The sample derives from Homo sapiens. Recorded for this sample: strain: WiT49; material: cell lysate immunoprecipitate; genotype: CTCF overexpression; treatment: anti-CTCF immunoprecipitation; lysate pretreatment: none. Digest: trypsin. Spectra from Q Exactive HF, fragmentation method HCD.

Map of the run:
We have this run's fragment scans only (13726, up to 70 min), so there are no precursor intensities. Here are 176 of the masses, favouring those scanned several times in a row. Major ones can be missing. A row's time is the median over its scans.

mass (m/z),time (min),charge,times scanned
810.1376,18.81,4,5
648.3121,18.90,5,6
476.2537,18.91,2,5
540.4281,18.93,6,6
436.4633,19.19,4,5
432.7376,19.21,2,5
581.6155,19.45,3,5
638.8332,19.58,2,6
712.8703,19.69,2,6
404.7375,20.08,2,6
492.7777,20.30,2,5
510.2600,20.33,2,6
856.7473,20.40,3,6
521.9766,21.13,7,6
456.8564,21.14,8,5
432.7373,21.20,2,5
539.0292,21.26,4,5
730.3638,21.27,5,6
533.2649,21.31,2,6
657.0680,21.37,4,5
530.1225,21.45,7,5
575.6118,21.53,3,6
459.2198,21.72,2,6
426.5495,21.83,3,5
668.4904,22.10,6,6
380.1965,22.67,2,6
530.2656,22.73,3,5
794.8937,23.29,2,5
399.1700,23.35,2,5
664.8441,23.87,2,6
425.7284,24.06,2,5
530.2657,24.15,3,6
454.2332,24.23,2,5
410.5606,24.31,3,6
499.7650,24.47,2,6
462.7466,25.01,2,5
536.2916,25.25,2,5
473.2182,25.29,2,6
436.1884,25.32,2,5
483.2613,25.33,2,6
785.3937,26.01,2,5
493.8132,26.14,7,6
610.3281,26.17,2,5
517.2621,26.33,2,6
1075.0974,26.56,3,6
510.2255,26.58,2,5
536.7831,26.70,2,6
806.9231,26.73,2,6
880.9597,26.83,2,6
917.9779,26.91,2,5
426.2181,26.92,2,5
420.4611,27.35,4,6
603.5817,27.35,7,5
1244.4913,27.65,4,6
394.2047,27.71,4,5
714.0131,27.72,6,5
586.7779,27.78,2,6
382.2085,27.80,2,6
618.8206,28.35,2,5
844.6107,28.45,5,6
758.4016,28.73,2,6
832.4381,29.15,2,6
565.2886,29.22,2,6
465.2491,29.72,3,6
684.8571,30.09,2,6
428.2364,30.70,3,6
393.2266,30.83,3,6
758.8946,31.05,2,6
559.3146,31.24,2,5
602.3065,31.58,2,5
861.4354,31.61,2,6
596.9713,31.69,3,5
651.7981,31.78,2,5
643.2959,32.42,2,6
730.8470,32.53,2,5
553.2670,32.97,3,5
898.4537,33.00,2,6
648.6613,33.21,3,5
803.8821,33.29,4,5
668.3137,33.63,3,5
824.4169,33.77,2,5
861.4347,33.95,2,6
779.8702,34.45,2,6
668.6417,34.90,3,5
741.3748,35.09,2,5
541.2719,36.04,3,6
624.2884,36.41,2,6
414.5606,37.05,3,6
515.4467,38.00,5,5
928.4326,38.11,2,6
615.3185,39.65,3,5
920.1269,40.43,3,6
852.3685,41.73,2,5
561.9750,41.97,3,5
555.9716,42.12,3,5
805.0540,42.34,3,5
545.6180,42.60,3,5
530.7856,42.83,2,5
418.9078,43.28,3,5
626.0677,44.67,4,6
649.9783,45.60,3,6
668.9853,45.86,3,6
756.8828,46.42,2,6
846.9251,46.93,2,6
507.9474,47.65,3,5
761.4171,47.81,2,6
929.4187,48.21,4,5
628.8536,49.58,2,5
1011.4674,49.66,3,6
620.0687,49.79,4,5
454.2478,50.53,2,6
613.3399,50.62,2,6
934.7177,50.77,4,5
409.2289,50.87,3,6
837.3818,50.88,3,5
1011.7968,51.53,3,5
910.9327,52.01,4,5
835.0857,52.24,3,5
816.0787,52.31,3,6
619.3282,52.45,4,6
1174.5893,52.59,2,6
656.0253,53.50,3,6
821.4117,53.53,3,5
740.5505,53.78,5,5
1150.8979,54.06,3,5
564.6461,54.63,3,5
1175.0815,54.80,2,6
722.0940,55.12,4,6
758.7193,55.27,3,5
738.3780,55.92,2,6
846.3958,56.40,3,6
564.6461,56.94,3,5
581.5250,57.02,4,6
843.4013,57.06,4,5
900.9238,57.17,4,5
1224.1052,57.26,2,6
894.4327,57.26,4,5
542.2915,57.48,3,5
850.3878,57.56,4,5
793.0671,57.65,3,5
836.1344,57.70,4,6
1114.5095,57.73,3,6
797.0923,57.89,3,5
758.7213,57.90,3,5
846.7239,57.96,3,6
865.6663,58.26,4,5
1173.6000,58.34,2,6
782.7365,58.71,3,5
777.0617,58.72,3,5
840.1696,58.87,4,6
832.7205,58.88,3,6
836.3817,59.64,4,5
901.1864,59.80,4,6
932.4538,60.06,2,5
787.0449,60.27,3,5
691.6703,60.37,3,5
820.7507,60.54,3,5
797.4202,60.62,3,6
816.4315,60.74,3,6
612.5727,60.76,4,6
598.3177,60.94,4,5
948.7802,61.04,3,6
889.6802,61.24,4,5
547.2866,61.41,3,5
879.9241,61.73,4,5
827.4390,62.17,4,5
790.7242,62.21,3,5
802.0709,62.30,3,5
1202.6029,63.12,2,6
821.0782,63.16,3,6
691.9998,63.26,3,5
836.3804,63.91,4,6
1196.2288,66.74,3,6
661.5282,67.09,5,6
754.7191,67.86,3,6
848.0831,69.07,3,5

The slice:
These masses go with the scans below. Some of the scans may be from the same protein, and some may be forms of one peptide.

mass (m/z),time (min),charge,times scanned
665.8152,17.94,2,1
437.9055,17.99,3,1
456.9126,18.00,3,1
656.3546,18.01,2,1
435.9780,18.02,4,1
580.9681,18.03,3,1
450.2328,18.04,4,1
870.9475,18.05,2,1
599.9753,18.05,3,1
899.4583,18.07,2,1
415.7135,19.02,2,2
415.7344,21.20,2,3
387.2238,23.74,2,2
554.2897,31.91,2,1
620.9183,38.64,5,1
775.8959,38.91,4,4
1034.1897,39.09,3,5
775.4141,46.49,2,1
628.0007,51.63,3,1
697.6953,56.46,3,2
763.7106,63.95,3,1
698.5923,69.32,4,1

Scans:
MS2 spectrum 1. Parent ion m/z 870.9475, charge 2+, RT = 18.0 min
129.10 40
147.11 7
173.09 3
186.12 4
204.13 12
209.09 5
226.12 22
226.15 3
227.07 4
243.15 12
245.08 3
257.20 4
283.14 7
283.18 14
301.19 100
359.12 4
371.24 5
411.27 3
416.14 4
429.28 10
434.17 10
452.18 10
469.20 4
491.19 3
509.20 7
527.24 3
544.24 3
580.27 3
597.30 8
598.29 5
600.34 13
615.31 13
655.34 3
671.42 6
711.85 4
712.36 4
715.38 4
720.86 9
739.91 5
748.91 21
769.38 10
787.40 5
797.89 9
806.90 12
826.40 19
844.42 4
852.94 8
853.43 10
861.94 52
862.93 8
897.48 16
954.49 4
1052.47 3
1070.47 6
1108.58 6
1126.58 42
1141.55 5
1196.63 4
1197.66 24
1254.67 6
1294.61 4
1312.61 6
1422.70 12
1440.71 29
Matches:
- EDNKKPGKEDGNKPGK (prob. 99%)
Matched peaks:
147.11  y1
204.13  y2
301.19  y3
429.28  y4
600.34  y6
844.42  y8
1126.58  y11
1254.67  y12
748.91  y14^2+
245.08  b2
359.12  b3
615.31  b5
712.36  b6
769.38  b7
897.48  b8
1141.55  b10
1312.61  b12
1440.71  b13
720.86  b13^2+
797.89  b15^2+
129.10  y1-H2O
186.12  y2-H2O
283.18  y3-H2O
411.27  y4-H2O
826.40  y8-H2O
954.49  y9-H2O
1108.58  y11-H2O
739.91  y14-H2O^2+
227.07  b2-H2O
469.20  b4-H2O
597.30  b5-H2O
1294.61  b12-H2O
1422.70  b13-H2O
711.85  b13-H2O^2+
861.94  prec-H2O^2+
226.15  internal KP
243.15  internal NK
257.20  internal KK
371.24  internal NKK
416.14  internal EDGN

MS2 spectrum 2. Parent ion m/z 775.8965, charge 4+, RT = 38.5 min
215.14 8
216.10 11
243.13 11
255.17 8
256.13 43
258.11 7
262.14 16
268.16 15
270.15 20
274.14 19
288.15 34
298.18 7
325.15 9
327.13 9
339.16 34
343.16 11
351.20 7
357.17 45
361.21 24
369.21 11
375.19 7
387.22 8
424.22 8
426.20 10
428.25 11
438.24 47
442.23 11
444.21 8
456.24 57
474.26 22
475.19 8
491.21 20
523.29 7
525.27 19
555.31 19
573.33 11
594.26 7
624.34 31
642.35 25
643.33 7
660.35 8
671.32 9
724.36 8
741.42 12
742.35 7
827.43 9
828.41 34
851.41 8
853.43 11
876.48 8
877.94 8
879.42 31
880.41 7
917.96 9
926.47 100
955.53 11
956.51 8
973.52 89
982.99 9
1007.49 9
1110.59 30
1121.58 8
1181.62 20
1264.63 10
Matches:
- SLSSVVSVTSSSQPVTC(+57.02)NVAHPATNTKVDK (prob. 99%)
Matched peaks:
262.14  y2
361.21  y3
876.48  y8
973.52  y9
1110.59  y10
1181.62  y11
828.41  y15^2+
877.94  y16^2+
926.47  y17^2+
1264.63  y24^2+
288.15  b3
375.19  b4
474.26  b5
573.33  b6
660.35  b7
1121.58  b12
955.53  y9-H2O
956.51  y9-NH3
917.96  y17-NH3^2+
270.15  b3-H2O
357.17  b4-H2O
456.24  b5-H2O
555.31  b6-H2O
642.35  b7-H2O
741.42  b8-H2O
216.10  internal SQ
256.13  internal SSV-H2O
274.14  internal SSV
298.18  internal PVT
387.22  internal LSSV
475.19  internal VTC(+57.02)N
671.32  internal PVTC(+57.02)NV

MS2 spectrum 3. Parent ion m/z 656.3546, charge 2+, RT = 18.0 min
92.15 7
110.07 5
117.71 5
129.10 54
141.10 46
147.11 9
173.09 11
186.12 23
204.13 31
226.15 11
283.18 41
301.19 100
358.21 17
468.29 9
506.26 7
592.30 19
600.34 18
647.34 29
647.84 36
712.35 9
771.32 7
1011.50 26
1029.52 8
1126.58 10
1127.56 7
Matches:
- KPGK(+57.02)EDGNKPGK (prob. 35%)
- (+57.02)-KPGKEDGNKPGK (prob. 15%)
- K(+57.02)PGKEDGNKPGK (prob. 10%)
- another sequence or form (prob. 40%)
The peaks do not settle the modification site.
Matched peaks (best match):
147.11  y1
204.13  y2
301.19  y3
600.34  y6
1029.52  y9
592.30  y11^2+
226.15  b2
283.18  b3
468.29  b4
712.35  b6
1011.50  b9
506.26  b9^2+
129.10  y1-H2O
186.12  y2-H2O
647.34  prec-H2O^2+
647.84  prec-NH3^2+

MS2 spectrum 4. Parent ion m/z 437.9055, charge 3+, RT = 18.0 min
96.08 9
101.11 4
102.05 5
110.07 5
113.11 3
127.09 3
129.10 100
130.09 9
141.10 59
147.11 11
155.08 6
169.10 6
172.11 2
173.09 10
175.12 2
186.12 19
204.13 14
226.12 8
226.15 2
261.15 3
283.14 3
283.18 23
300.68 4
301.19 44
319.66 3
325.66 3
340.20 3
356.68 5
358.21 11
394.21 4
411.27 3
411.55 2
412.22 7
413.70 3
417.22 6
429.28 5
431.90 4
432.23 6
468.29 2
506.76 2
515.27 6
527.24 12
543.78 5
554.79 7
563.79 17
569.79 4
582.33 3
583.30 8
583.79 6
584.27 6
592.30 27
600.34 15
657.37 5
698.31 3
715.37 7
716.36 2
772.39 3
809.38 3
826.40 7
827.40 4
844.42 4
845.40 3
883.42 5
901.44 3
Matches:
- K(+57.02)PGKEDGNKPGK (prob. 35%)
- (+57.02)-KPGKEDGNKPGK (prob. 25%)
- KPGK(+57.02)EDGNKPGK (prob. 10%)
- another sequence or form (prob. 30%)
The peaks do not settle the modification site.
Matched peaks (best match):
147.11  y1
204.13  y2
301.19  y3
429.28  y4
600.34  y6
300.68  y6^2+
715.37  y7
844.42  y8
515.27  y10^2+
563.79  y11^2+
283.18  b2
340.20  b3
468.29  b4
356.68  b6^2+
883.42  b8
554.79  b10^2+
583.30  b11^2+
129.10  y1-H2O
130.09  y1-NH3
186.12  y2-H2O
411.27  y4-H2O
826.40  y8-H2O
413.70  y8-H2O^2+
506.76  y10-NH3^2+
431.90  prec-H2O^3+
432.23  prec-NH3^3+
412.22  internal PGKE
527.24  internal PGKED
584.27  internal PGKEDG
101.11  Imm-K
102.05  Imm-E

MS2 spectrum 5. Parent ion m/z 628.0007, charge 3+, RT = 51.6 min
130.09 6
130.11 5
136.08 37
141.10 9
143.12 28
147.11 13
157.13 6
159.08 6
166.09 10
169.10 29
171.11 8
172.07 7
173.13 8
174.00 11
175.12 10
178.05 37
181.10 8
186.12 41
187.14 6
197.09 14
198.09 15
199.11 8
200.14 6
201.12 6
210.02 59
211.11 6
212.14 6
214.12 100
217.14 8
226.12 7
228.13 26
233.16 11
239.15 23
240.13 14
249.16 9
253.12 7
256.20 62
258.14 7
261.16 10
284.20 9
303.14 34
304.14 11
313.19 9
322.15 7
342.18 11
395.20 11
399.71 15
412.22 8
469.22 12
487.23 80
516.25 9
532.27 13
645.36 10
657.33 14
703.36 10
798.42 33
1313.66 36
Matches:
- VNVQKPPFSSPTLPSHF (prob. 90%)
Matched peaks:
166.09  y1
303.14  y2
487.23  y4
798.42  y7
399.71  y7^2+
1313.66  y12
657.33  y12^2+
214.12  b2
313.19  b3
469.22  y4-H2O
342.18  y6-H2O^2+
197.09  b2-NH3
186.12  a2
171.11  internal PT-CO
181.10  internal PT-H2O
199.11  internal PT
200.14  internal VQ-CO
228.13  internal VQ
304.14  internal PSH-H2O
322.15  internal PSH
516.25  internal PPFSS

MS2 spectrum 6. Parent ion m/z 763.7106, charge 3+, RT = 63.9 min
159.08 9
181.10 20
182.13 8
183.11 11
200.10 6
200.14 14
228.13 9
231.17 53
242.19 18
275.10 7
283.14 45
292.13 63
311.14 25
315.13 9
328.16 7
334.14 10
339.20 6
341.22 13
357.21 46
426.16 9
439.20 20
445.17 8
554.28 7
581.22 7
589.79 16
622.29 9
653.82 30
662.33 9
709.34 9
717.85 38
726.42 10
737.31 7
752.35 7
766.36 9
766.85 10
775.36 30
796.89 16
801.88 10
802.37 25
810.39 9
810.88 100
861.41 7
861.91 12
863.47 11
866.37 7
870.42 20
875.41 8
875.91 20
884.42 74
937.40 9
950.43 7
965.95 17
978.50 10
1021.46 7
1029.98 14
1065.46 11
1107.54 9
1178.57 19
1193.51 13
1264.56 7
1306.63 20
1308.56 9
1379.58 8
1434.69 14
Matches: not identified

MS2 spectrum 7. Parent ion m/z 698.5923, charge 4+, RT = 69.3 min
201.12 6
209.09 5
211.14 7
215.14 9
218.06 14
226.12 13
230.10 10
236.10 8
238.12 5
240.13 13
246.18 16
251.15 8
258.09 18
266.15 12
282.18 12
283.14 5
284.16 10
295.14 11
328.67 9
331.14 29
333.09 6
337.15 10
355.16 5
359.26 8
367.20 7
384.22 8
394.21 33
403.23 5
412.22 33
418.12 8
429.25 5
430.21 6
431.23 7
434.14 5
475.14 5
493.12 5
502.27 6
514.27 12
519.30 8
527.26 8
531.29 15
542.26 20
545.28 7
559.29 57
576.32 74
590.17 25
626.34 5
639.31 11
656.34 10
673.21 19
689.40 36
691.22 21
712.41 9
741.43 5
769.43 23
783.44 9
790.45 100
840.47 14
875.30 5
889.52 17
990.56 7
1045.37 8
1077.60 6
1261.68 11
Matches:
- (+57.02)-APSVFPLAPC(+57.02)C(+57.02)GDTPSSTVTLGC(+57.02)LVK (prob. 70%)
- another sequence or form (prob. 30%)
Matched peaks:
246.18  y2
359.26  y3
519.30  y4
576.32  y5
689.40  y6
790.45  y7
889.52  y8
990.56  y9
1077.60  y10
1261.68  y12
226.12  b2
412.22  b4
559.29  b5
656.34  b6
769.43  b7
840.47  b8
502.27  y4-NH3
295.14  b3-H2O
394.21  b4-H2O
384.22  a4
531.29  a5
741.43  a7
201.12  internal TV
211.14  internal PL
215.14  internal TL
218.06  internal C(+57.02)G
230.10  internal PC(+57.02)-CO
258.09  internal PC(+57.02)
266.15  internal PSV-H2O
282.18  internal PLA
284.16  internal PSV
331.14  internal LGC(+57.02)
333.09  internal C(+57.02)GD
418.12  internal PC(+57.02)C(+57.02)
429.25  internal FPLA
430.21  internal GC(+57.02)LV
431.23  internal PSVF
434.14  internal C(+57.02)GDT
475.14  internal PC(+57.02)C(+57.02)G
493.12  internal C(+57.02)C(+57.02)GD
590.17  internal PC(+57.02)C(+57.02)GD
691.22  internal PC(+57.02)C(+57.02)GDT

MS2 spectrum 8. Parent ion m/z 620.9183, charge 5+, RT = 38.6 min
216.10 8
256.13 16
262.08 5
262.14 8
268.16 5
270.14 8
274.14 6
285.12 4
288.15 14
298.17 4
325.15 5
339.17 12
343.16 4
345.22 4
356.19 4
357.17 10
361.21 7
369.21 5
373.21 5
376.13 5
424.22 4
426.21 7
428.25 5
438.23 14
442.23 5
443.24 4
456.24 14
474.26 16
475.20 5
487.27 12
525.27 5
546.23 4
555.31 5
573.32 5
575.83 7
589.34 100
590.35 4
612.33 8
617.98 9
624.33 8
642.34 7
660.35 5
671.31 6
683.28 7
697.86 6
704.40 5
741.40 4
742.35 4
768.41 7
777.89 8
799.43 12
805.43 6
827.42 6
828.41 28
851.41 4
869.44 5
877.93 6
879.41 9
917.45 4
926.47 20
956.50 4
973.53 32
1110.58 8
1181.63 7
The same neutral mass as scan 2, at another charge and at about the same time. Recurring here: that scan's y2, y3, y9, y10, y11, y15^2+, y16^2+ and y17^2+.
Matches:
- SLSSVVSVTSSSQPVTC(+57.02)NVAHPATNTKVDK (prob. 99%)
Matched peaks:
262.14  y2
361.21  y3
590.35  y5
704.40  y6
805.43  y7
973.53  y9
487.27  y9^2+
1110.58  y10
1181.63  y11
697.86  y13^2+
777.89  y14^2+
828.41  y15^2+
877.93  y16^2+
926.47  y17^2+
617.98  y17^3+
288.15  b3
474.26  b5
573.32  b6
660.35  b7
956.50  y9-NH3
917.45  y17-H2O^2+
270.14  b3-H2O
357.17  b4-H2O
456.24  b5-H2O
555.31  b6-H2O
642.34  b7-H2O
741.40  b8-H2O
216.10  internal SQ
256.13  internal SSV-H2O
262.08  internal TC(+57.02)
274.14  internal SSV
298.17  internal PVT
373.21  internal SSVV
376.13  internal TC(+57.02)N
475.20  internal VTC(+57.02)N
671.31  internal PVTC(+57.02)NV

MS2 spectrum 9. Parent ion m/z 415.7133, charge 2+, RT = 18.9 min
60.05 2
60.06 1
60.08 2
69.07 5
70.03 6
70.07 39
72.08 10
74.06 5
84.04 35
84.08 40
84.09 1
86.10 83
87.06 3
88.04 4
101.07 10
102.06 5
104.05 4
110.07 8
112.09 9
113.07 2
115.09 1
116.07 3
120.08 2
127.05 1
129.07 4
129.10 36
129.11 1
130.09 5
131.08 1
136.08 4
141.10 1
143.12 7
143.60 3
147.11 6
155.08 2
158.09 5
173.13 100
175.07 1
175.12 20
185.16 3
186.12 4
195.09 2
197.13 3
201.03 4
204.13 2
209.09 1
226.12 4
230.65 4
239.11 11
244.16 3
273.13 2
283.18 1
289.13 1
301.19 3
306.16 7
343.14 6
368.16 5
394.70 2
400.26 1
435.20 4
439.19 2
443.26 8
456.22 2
Matches:
- KGPEM(+15.99)PR (prob. 80%)
- another sequence or form (prob. 20%)
Matched peaks:
175.12  y1
186.12  b2
283.18  b3
158.09  y1-NH3
70.07  Imm-P
84.04  Imm-E-H2O
84.08  Imm-K-NH3
102.06  Imm-E
104.05  Imm-M
112.09  Imm-R-NH3
129.11  Imm-R

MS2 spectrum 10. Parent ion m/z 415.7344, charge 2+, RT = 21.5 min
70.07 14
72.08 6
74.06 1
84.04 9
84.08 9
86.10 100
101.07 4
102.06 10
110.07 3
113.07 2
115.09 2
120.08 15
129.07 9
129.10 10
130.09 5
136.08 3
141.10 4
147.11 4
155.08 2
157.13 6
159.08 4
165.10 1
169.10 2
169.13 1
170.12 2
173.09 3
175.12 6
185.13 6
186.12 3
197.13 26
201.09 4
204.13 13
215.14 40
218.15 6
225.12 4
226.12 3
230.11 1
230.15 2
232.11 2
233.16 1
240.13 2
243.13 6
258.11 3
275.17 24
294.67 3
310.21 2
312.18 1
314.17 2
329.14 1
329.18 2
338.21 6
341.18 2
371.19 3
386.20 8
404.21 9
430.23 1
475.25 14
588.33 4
Matches:
- EILAE(+57.02)AK (prob. 70%)
- another sequence or form (prob. 30%)
Matched peaks:
147.11  y1
218.15  y2
404.21  y3
475.25  y4
588.33  y5
294.67  y5^2+
243.13  b2
129.10  y1-H2O
130.09  y1-NH3
386.20  y3-H2O
225.12  b2-H2O
338.21  b3-H2O
102.06  a1
215.14  a2
157.13  internal LA-CO
185.13  internal LA
230.11  internal AE(+57.02)-CO
258.11  internal AE(+57.02)
329.14  internal AE(+57.02)A
371.19  internal LAE(+57.02)
84.04  Imm-E-H2O
84.08  Imm-K-NH3
86.10  Imm-L/I

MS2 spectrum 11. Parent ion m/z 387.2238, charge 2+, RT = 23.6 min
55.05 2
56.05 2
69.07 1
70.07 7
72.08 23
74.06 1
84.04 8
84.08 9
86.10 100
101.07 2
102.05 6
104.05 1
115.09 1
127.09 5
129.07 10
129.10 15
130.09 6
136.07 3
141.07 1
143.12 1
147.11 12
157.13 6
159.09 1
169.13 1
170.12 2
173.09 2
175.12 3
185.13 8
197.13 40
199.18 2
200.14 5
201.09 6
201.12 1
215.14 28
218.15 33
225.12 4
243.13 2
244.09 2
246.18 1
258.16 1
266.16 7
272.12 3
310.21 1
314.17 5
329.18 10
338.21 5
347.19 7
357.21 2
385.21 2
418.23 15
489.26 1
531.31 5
Matches:
- EILAEAK (prob. 99%)
Matched peaks:
147.11  y1
218.15  y2
347.19  y3
418.23  y4
531.31  y5
266.16  y5^2+
243.13  b2
129.10  y1-H2O
130.09  y1-NH3
200.14  y2-H2O
201.12  y2-NH3
329.18  y3-H2O
225.12  b2-H2O
338.21  b3-H2O
102.05  a1
215.14  a2
157.13  internal LA-CO
173.09  internal AE-CO
185.13  internal LA
201.09  internal AE
272.12  internal AEA
314.17  internal LAE
385.21  internal LAEA
84.04  Imm-E-H2O
84.08  Imm-K-NH3
86.10  Imm-L/I

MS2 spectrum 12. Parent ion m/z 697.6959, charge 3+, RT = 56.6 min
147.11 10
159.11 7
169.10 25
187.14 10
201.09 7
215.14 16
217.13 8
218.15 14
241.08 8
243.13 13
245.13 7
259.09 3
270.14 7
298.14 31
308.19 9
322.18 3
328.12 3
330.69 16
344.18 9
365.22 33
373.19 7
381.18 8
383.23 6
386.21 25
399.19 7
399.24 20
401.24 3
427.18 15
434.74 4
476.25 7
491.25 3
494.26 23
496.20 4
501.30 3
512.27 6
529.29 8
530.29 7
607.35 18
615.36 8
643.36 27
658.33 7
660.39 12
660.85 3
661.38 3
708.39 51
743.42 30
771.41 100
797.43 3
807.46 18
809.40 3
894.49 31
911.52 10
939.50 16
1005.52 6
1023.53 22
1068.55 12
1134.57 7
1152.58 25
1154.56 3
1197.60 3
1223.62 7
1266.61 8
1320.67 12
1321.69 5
Matches:
- LERPFQPAEESVTLEFAK (prob. 99%)
Matched peaks:
147.11  y1
218.15  y2
365.22  y3
494.26  y4
607.35  y5
708.39  y6
807.46  y7
894.49  y8
1023.53  y9
512.27  y9^2+
1152.58  y10
1223.62  y11
1320.67  y12
243.13  b2
399.24  b3
643.36  b5
322.18  b5^2+
771.41  b6
386.21  b6^2+
434.74  b7^2+
939.50  b8
1068.55  b9
1197.60  b10
476.25  y4-H2O
1005.52  y9-H2O
1134.57  y10-H2O
1266.61  b11-H2O
215.14  a2
615.36  a5
743.42  a6
169.10  internal PA
201.09  internal AE
217.13  internal PF-CO
241.08  internal EE-H2O
245.13  internal PF
259.09  internal EE
298.14  internal PAE
344.18  internal TLE
373.19  internal PFQ
401.24  internal SVTL
427.18  internal PAEE
491.25  internal TLEF

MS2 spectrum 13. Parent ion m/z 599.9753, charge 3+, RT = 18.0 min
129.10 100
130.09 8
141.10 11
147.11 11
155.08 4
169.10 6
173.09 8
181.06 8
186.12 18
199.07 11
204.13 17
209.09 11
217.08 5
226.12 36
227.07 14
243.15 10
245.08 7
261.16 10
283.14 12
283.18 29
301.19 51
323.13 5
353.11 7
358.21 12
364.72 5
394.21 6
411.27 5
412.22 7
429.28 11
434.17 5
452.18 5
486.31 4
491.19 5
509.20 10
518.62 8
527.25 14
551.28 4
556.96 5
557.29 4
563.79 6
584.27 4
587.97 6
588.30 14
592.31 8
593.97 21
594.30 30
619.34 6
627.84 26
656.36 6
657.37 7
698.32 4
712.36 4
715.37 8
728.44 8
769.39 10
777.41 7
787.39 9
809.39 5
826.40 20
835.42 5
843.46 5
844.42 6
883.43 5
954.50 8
Matches:
- EDNKKPGK(+57.02)EDGNKPGK (prob. 40%)
- EDNK(+57.02)KPGKEDGNKPGK (prob. 20%)
- EDNKK(+57.02)PGKEDGNKPGK (prob. 5%)
- another sequence or form (prob. 35%)
The peaks do not settle the modification site.
Matched peaks (best match):
147.11  y1
204.13  y2
301.19  y3
429.28  y4
715.37  y7
844.42  y8
592.31  y11^2+
656.36  y12^2+
777.41  y14^2+
518.62  y14^3+
556.96  y15^3+
245.08  b2
712.36  b6
769.39  b7
954.50  b8
826.40  b15^2+
129.10  y1-H2O
130.09  y1-NH3
186.12  y2-H2O
283.18  y3-H2O
411.27  y4-H2O
227.07  b2-H2O
217.08  a2
593.97  prec-H2O^3+
594.30  prec-NH3^3+

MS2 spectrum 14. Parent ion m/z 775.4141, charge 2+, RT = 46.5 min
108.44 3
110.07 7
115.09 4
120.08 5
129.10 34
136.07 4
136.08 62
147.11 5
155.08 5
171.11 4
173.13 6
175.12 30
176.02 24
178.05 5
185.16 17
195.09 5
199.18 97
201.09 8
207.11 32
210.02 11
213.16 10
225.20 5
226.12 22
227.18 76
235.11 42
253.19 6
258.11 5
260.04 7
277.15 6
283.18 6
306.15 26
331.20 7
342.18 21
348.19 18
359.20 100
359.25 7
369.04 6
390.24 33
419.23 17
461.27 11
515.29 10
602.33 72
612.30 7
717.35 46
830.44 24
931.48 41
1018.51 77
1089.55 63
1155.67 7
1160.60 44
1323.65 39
Matches:
- LIYAASSLQ(+0.98)SGVPSR (prob. 95%)
Matched peaks:
175.12  y1
359.20  y3
515.29  y5
602.33  y6
931.48  y9
1018.51  y10
1089.55  y11
1160.60  y12
1323.65  y13
227.18  b2
390.24  b3
461.27  b4
342.18  y3-NH3
199.18  a2
207.11  internal YA-CO
235.11  internal YA
277.15  internal IY
306.15  internal YAA
348.19  internal IYA
419.23  internal IYAA
136.08  Imm-Y

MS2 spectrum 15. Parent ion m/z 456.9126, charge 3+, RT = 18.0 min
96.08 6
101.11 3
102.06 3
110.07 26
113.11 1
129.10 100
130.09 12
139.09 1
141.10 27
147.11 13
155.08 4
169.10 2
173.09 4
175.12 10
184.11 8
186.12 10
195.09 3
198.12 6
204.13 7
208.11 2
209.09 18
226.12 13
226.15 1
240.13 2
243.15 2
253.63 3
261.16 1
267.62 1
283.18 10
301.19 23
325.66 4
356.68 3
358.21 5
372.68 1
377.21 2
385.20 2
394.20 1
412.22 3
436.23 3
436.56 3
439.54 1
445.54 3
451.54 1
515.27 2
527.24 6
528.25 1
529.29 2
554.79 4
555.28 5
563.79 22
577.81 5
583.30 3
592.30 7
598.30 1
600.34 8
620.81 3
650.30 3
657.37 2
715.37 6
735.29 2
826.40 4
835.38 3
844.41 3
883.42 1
Matches:
- NKPGKEDGNKPGK (prob. 99%)
Matched peaks:
147.11  y1
204.13  y2
301.19  y3
600.34  y6
715.37  y7
844.41  y8
515.27  y10^2+
563.79  y11^2+
243.15  b2
385.20  b7^2+
826.40  b8
583.30  b11^2+
129.10  y1-H2O
130.09  y1-NH3
186.12  y2-H2O
283.18  y3-H2O
554.79  y11-H2O^2+
555.28  y11-NH3^2+
226.12  b2-NH3
412.22  internal PGKE
527.24  internal PGKED
101.11  Imm-K
102.06  Imm-E

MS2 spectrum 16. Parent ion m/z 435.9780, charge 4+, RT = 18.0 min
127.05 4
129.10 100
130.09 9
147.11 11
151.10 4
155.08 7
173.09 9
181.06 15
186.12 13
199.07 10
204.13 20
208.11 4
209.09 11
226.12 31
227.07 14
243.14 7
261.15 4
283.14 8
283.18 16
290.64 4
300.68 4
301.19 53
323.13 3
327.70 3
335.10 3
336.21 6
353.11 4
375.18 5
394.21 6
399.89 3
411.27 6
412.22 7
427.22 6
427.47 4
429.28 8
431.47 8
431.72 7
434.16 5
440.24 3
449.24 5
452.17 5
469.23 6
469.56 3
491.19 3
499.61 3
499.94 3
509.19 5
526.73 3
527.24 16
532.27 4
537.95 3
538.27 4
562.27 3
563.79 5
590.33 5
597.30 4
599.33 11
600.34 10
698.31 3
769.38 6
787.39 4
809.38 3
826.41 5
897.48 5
Same neutral mass as scan 1, at another charge and at about the same time. The peaks in common include that scan's b7, b8, y1, y2, y3, y4 and y6.
Matches:
- EDNKKPGKEDGNKPGK (prob. 95%)
Matched peaks:
147.11  y1
204.13  y2
301.19  y3
151.10  y3^2+
429.28  y4
600.34  y6
300.68  y6^2+
563.79  y11^2+
499.61  y14^3+
537.95  y15^3+
769.38  b7
897.48  b8
449.24  b8^2+
532.27  b15^3+
129.10  y1-H2O
130.09  y1-NH3
186.12  y2-H2O
283.18  y3-H2O
411.27  y4-H2O
826.41  y8-H2O
227.07  b2-H2O
597.30  b5-H2O
440.24  b8-H2O^2+
562.27  b10-H2O^2+
431.47  prec-H2O^4+
431.72  prec-NH3^4+
412.22  internal PGKE
527.24  internal PGKED
499.94  y14^3+ 13C

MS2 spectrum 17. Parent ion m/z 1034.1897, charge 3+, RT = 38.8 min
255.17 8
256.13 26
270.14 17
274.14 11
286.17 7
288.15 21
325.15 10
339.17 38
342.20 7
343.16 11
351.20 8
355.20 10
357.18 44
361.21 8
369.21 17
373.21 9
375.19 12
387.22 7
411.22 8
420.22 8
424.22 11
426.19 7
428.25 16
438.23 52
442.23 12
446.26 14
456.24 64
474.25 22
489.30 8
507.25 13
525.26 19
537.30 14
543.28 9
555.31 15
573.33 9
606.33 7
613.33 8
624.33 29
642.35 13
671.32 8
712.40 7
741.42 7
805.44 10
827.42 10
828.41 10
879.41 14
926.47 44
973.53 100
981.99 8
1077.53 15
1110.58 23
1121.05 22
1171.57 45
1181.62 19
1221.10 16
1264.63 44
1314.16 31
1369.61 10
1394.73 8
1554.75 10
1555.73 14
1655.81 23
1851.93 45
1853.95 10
Same neutral mass as scan 8, in a different charge state and at about the same time. The peaks in common include scan 8's b6, y3, y7, y9, y10, y11, y15^2+ and y17^2+.
Matches:
- SLSSVVSVTSSSQPVTC(+57.02)NVAHPATNTKVDK (prob. 99%)
Matched peaks:
361.21  y3
489.30  y4
805.44  y7
973.53  y9
1110.58  y10
1181.62  y11
1394.73  y13
1655.81  y15
828.41  y15^2+
1851.93  y17
926.47  y17^2+
1077.53  y20^2+
1121.05  y21^2+
1171.57  y22^2+
1221.10  y23^2+
1264.63  y24^2+
1314.16  y25^2+
288.15  b3
375.19  b4
474.25  b5
573.33  b6
981.99  y18-NH3^2+
270.14  b3-H2O
357.18  b4-H2O
456.24  b5-H2O
555.31  b6-H2O
642.35  b7-H2O
741.42  b8-H2O
446.26  a5
256.13  internal SSV-H2O
274.14  internal SSV
286.17  internal SVV
373.21  internal SSVV
387.22  internal LSSV
613.33  internal PATNTK
671.32  internal PVTC(+57.02)NV

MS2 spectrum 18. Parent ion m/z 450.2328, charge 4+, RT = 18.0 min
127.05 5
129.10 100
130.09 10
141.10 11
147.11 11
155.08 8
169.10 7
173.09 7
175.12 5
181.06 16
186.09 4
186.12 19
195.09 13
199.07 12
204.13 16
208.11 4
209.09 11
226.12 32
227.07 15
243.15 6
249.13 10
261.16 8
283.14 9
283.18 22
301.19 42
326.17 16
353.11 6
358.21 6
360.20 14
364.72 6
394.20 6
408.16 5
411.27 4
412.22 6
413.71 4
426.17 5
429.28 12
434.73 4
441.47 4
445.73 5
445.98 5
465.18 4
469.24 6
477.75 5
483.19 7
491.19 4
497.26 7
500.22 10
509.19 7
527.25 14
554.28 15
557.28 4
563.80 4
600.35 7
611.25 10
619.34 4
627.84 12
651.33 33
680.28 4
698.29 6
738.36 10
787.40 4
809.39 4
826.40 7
Compared with scan 16, the neutral mass is about 57.02 Da heavier. The peaks in common include that scan's y1, y2, y3, y4, y6 and y11^2+. Moved by the same mass, divided by the ion's charge: that scan's b7 to 826.40, b8^2+ to 477.75.
Matches:
- (+57.02)-EDNKKPGKEDGNKPGK (prob. 55%)
- EDNK(+57.02)KPGKEDGNKPGK (prob. 15%)
- another sequence or form (prob. 30%)
The peaks do not settle the modification site.
Matched peaks (best match):
147.11  y1
204.13  y2
301.19  y3
429.28  y4
600.35  y6
563.80  y11^2+
627.84  y12^2+
826.40  b7
413.71  b7^2+
477.75  b8^2+
129.10  y1-H2O
130.09  y1-NH3
186.12  y2-H2O
283.18  y3-H2O
411.27  y4-H2O
809.39  b7-NH3
469.24  b8-NH3^2+
445.73  prec-H2O^4+
527.25  internal PGKED
445.98  prec-H2O^4+ 13C

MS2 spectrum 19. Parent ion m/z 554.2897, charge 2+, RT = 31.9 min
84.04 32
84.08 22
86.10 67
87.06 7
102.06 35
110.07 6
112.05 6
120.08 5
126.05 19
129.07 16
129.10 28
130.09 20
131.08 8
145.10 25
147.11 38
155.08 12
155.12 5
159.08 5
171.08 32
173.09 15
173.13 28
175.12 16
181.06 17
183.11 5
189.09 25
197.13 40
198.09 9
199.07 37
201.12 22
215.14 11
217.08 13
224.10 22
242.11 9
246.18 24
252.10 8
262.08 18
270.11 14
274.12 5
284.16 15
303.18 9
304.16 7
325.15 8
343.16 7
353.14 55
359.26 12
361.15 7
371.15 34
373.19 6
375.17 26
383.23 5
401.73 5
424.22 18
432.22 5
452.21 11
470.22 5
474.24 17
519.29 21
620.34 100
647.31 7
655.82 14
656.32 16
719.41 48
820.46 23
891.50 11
Matches:
- ESATVTC(+57.02)LVK (prob. 99%)
Matched peaks:
147.11  y1
246.18  y2
359.26  y3
519.29  y4
620.34  y5
719.41  y6
820.46  y7
891.50  y8
217.08  b2
129.10  y1-H2O
130.09  y1-NH3
401.73  y7-H2O^2+
199.07  b2-H2O
270.11  b3-H2O
371.15  b4-H2O
470.22  b5-H2O
102.06  a1
189.09  a2
131.08  internal SA-CO
145.10  internal AT-CO
155.08  internal AT-H2O
159.08  internal SA
173.09  internal AT
173.13  internal TV-CO
183.11  internal TV-H2O
201.12  internal TV
262.08  internal TC(+57.02)
274.12  internal C(+57.02)L
361.15  internal VTC(+57.02)
373.19  internal C(+57.02)LV
375.17  internal TC(+57.02)L
474.24  internal VTC(+57.02)L
84.04  Imm-E-H2O
84.08  Imm-K-NH3
86.10  Imm-L/I

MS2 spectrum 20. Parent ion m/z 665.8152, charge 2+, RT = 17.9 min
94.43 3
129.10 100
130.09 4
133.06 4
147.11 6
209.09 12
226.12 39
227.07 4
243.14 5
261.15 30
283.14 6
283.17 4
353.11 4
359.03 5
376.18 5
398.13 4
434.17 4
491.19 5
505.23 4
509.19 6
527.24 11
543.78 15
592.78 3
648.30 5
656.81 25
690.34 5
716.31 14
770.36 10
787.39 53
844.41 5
Matches:
- EDGNKPGKEDNK (prob. 99%)
Matched peaks:
147.11  y1
261.15  y2
376.18  y3
690.34  y6
787.39  y7
543.78  y10^2+
129.10  y1-H2O
130.09  y1-NH3
243.14  y2-H2O
770.36  y7-NH3
592.78  y11-NH3^2+
227.07  b2-H2O
398.13  b4-H2O
656.81  prec-H2O^2+
283.17  internal KPG
527.24  internal PGKED

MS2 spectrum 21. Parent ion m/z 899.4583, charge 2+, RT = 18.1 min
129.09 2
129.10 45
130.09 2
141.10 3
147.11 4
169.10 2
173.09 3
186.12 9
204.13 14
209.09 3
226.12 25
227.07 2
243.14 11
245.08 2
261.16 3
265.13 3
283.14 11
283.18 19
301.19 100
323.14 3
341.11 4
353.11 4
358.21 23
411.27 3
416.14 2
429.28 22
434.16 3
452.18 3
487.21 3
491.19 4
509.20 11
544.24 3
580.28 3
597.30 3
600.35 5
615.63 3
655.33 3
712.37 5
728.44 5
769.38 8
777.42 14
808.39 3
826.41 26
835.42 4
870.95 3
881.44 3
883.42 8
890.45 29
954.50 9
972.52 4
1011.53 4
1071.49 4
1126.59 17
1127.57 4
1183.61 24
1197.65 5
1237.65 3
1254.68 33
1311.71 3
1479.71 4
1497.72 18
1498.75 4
Matches: no confident match

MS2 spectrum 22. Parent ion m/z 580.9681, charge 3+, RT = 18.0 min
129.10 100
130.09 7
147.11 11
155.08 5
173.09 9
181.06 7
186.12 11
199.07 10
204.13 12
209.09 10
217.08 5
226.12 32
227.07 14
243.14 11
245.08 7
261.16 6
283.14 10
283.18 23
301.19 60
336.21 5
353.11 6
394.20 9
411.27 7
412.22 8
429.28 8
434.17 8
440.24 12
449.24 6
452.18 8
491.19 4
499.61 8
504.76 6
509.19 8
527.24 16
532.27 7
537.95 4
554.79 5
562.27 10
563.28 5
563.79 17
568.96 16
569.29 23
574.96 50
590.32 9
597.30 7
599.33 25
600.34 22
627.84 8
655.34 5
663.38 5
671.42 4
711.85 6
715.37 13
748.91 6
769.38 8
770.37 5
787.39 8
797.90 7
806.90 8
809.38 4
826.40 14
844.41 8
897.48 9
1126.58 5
Same neutral mass as scan 16, in a different charge state and at about the same time. The peaks in common include scan 16's y1, y2, y3, y4, y6, y11^2+, y14^3+ and y15^3+.
Matches:
- EDNKKPGKEDGNKPGK (prob. 90%)
Matched peaks:
147.11  y1
204.13  y2
301.19  y3
429.28  y4
600.34  y6
715.37  y7
844.41  y8
1126.58  y11
563.79  y11^2+
627.84  y12^2+
748.91  y14^2+
499.61  y14^3+
537.95  y15^3+
245.08  b2
769.38  b7
897.48  b8
449.24  b8^2+
797.90  b15^2+
129.10  y1-H2O
130.09  y1-NH3
186.12  y2-H2O
283.18  y3-H2O
411.27  y4-H2O
826.40  y8-H2O
554.79  y11-H2O^2+
227.07  b2-H2O
597.30  b5-H2O
440.24  b8-H2O^2+
504.76  b9-H2O^2+
562.27  b10-H2O^2+
711.85  b13-H2O^2+
217.08  a2
574.96  prec-H2O^3+
155.08  internal PG
243.14  internal NK
412.22  internal PGKE
527.24  internal PGKED

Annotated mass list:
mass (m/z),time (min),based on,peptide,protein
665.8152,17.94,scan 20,EDGNKPGKEDNK,"spa of Staphylococcus aureus, a contaminant"
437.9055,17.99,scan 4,K(+57.02)PGKEDGNKPGK (only a guess),"spa of Staphylococcus aureus, a contaminant, if the peptide is right"
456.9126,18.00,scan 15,NKPGKEDGNKPGK,"spa of Staphylococcus aureus, a contaminant"
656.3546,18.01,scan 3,KPGK(+57.02)EDGNKPGK (only a guess),"spa of Staphylococcus aureus, a contaminant, if the peptide is right"
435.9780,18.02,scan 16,EDNKKPGKEDGNKPGK,"spa of Staphylococcus aureus, a contaminant"
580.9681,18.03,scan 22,EDNKKPGKEDGNKPGK,"spa of Staphylococcus aureus, a contaminant"
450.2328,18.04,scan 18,(+57.02)-EDNKKPGKEDGNKPGK (uncertain),"spa of Staphylococcus aureus, a contaminant, if the peptide is right"
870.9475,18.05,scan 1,EDNKKPGKEDGNKPGK,"spa of Staphylococcus aureus, a contaminant"
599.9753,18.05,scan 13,EDNKKPGK(+57.02)EDGNKPGK (only a guess),"spa of Staphylococcus aureus, a contaminant, if the peptide is right"
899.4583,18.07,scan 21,not assigned,-
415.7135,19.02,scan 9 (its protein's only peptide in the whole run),KGPEM(+15.99)PR (uncertain),"LMTK3, if the peptide is right (rests on one peptide)"
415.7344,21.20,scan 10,EILAE(+57.02)AK (uncertain),"spa of Staphylococcus aureus (or a close relative), a contaminant, if the peptide is right"
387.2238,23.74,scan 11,EILAEAK,"spa of Staphylococcus aureus (or a close relative), a contaminant"
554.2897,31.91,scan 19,ESATVTC(+57.02)LVK,-
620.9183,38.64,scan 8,SLSSVVSVTSSSQPVTC(+57.02)NVAHPATNTKVDK,-
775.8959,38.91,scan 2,SLSSVVSVTSSSQPVTC(+57.02)NVAHPATNTKVDK,-
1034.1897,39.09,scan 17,SLSSVVSVTSSSQPVTC(+57.02)NVAHPATNTKVDK,-
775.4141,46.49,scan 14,LIYAASSLQ(+0.98)SGVPSR,IGKV1D-12 (or a close relative)
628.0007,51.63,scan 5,VNVQKPPFSSPTLPSHF,GORAB
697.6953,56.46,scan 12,LERPFQPAEESVTLEFAK,GORAB
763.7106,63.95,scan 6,not assigned,-
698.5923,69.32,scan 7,(+57.02)-APSVFPLAPC(+57.02)C(+57.02)GDTPSSTVTLGC(+57.02)LVK (uncertain),-

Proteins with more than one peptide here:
- Scans 1, 11, 15, 16, 20 and 22: 4 peptides of Immunoglobulin G-binding protein A (spa, P38507, Staphylococcus aureus), a common contaminant. These scans cover residues 312-318 and 332-368 of its 508 residues. 1 of the peptides could also come from a close relative. Scans 3, 4, 10, 13 and 18 may belong here too.
- Scans 5 and 12: 2 peptides of RAB6-interacting golgin (GORAB, Q5T7V8). These scans cover residues 73-89 and 307-324 of its 369 residues.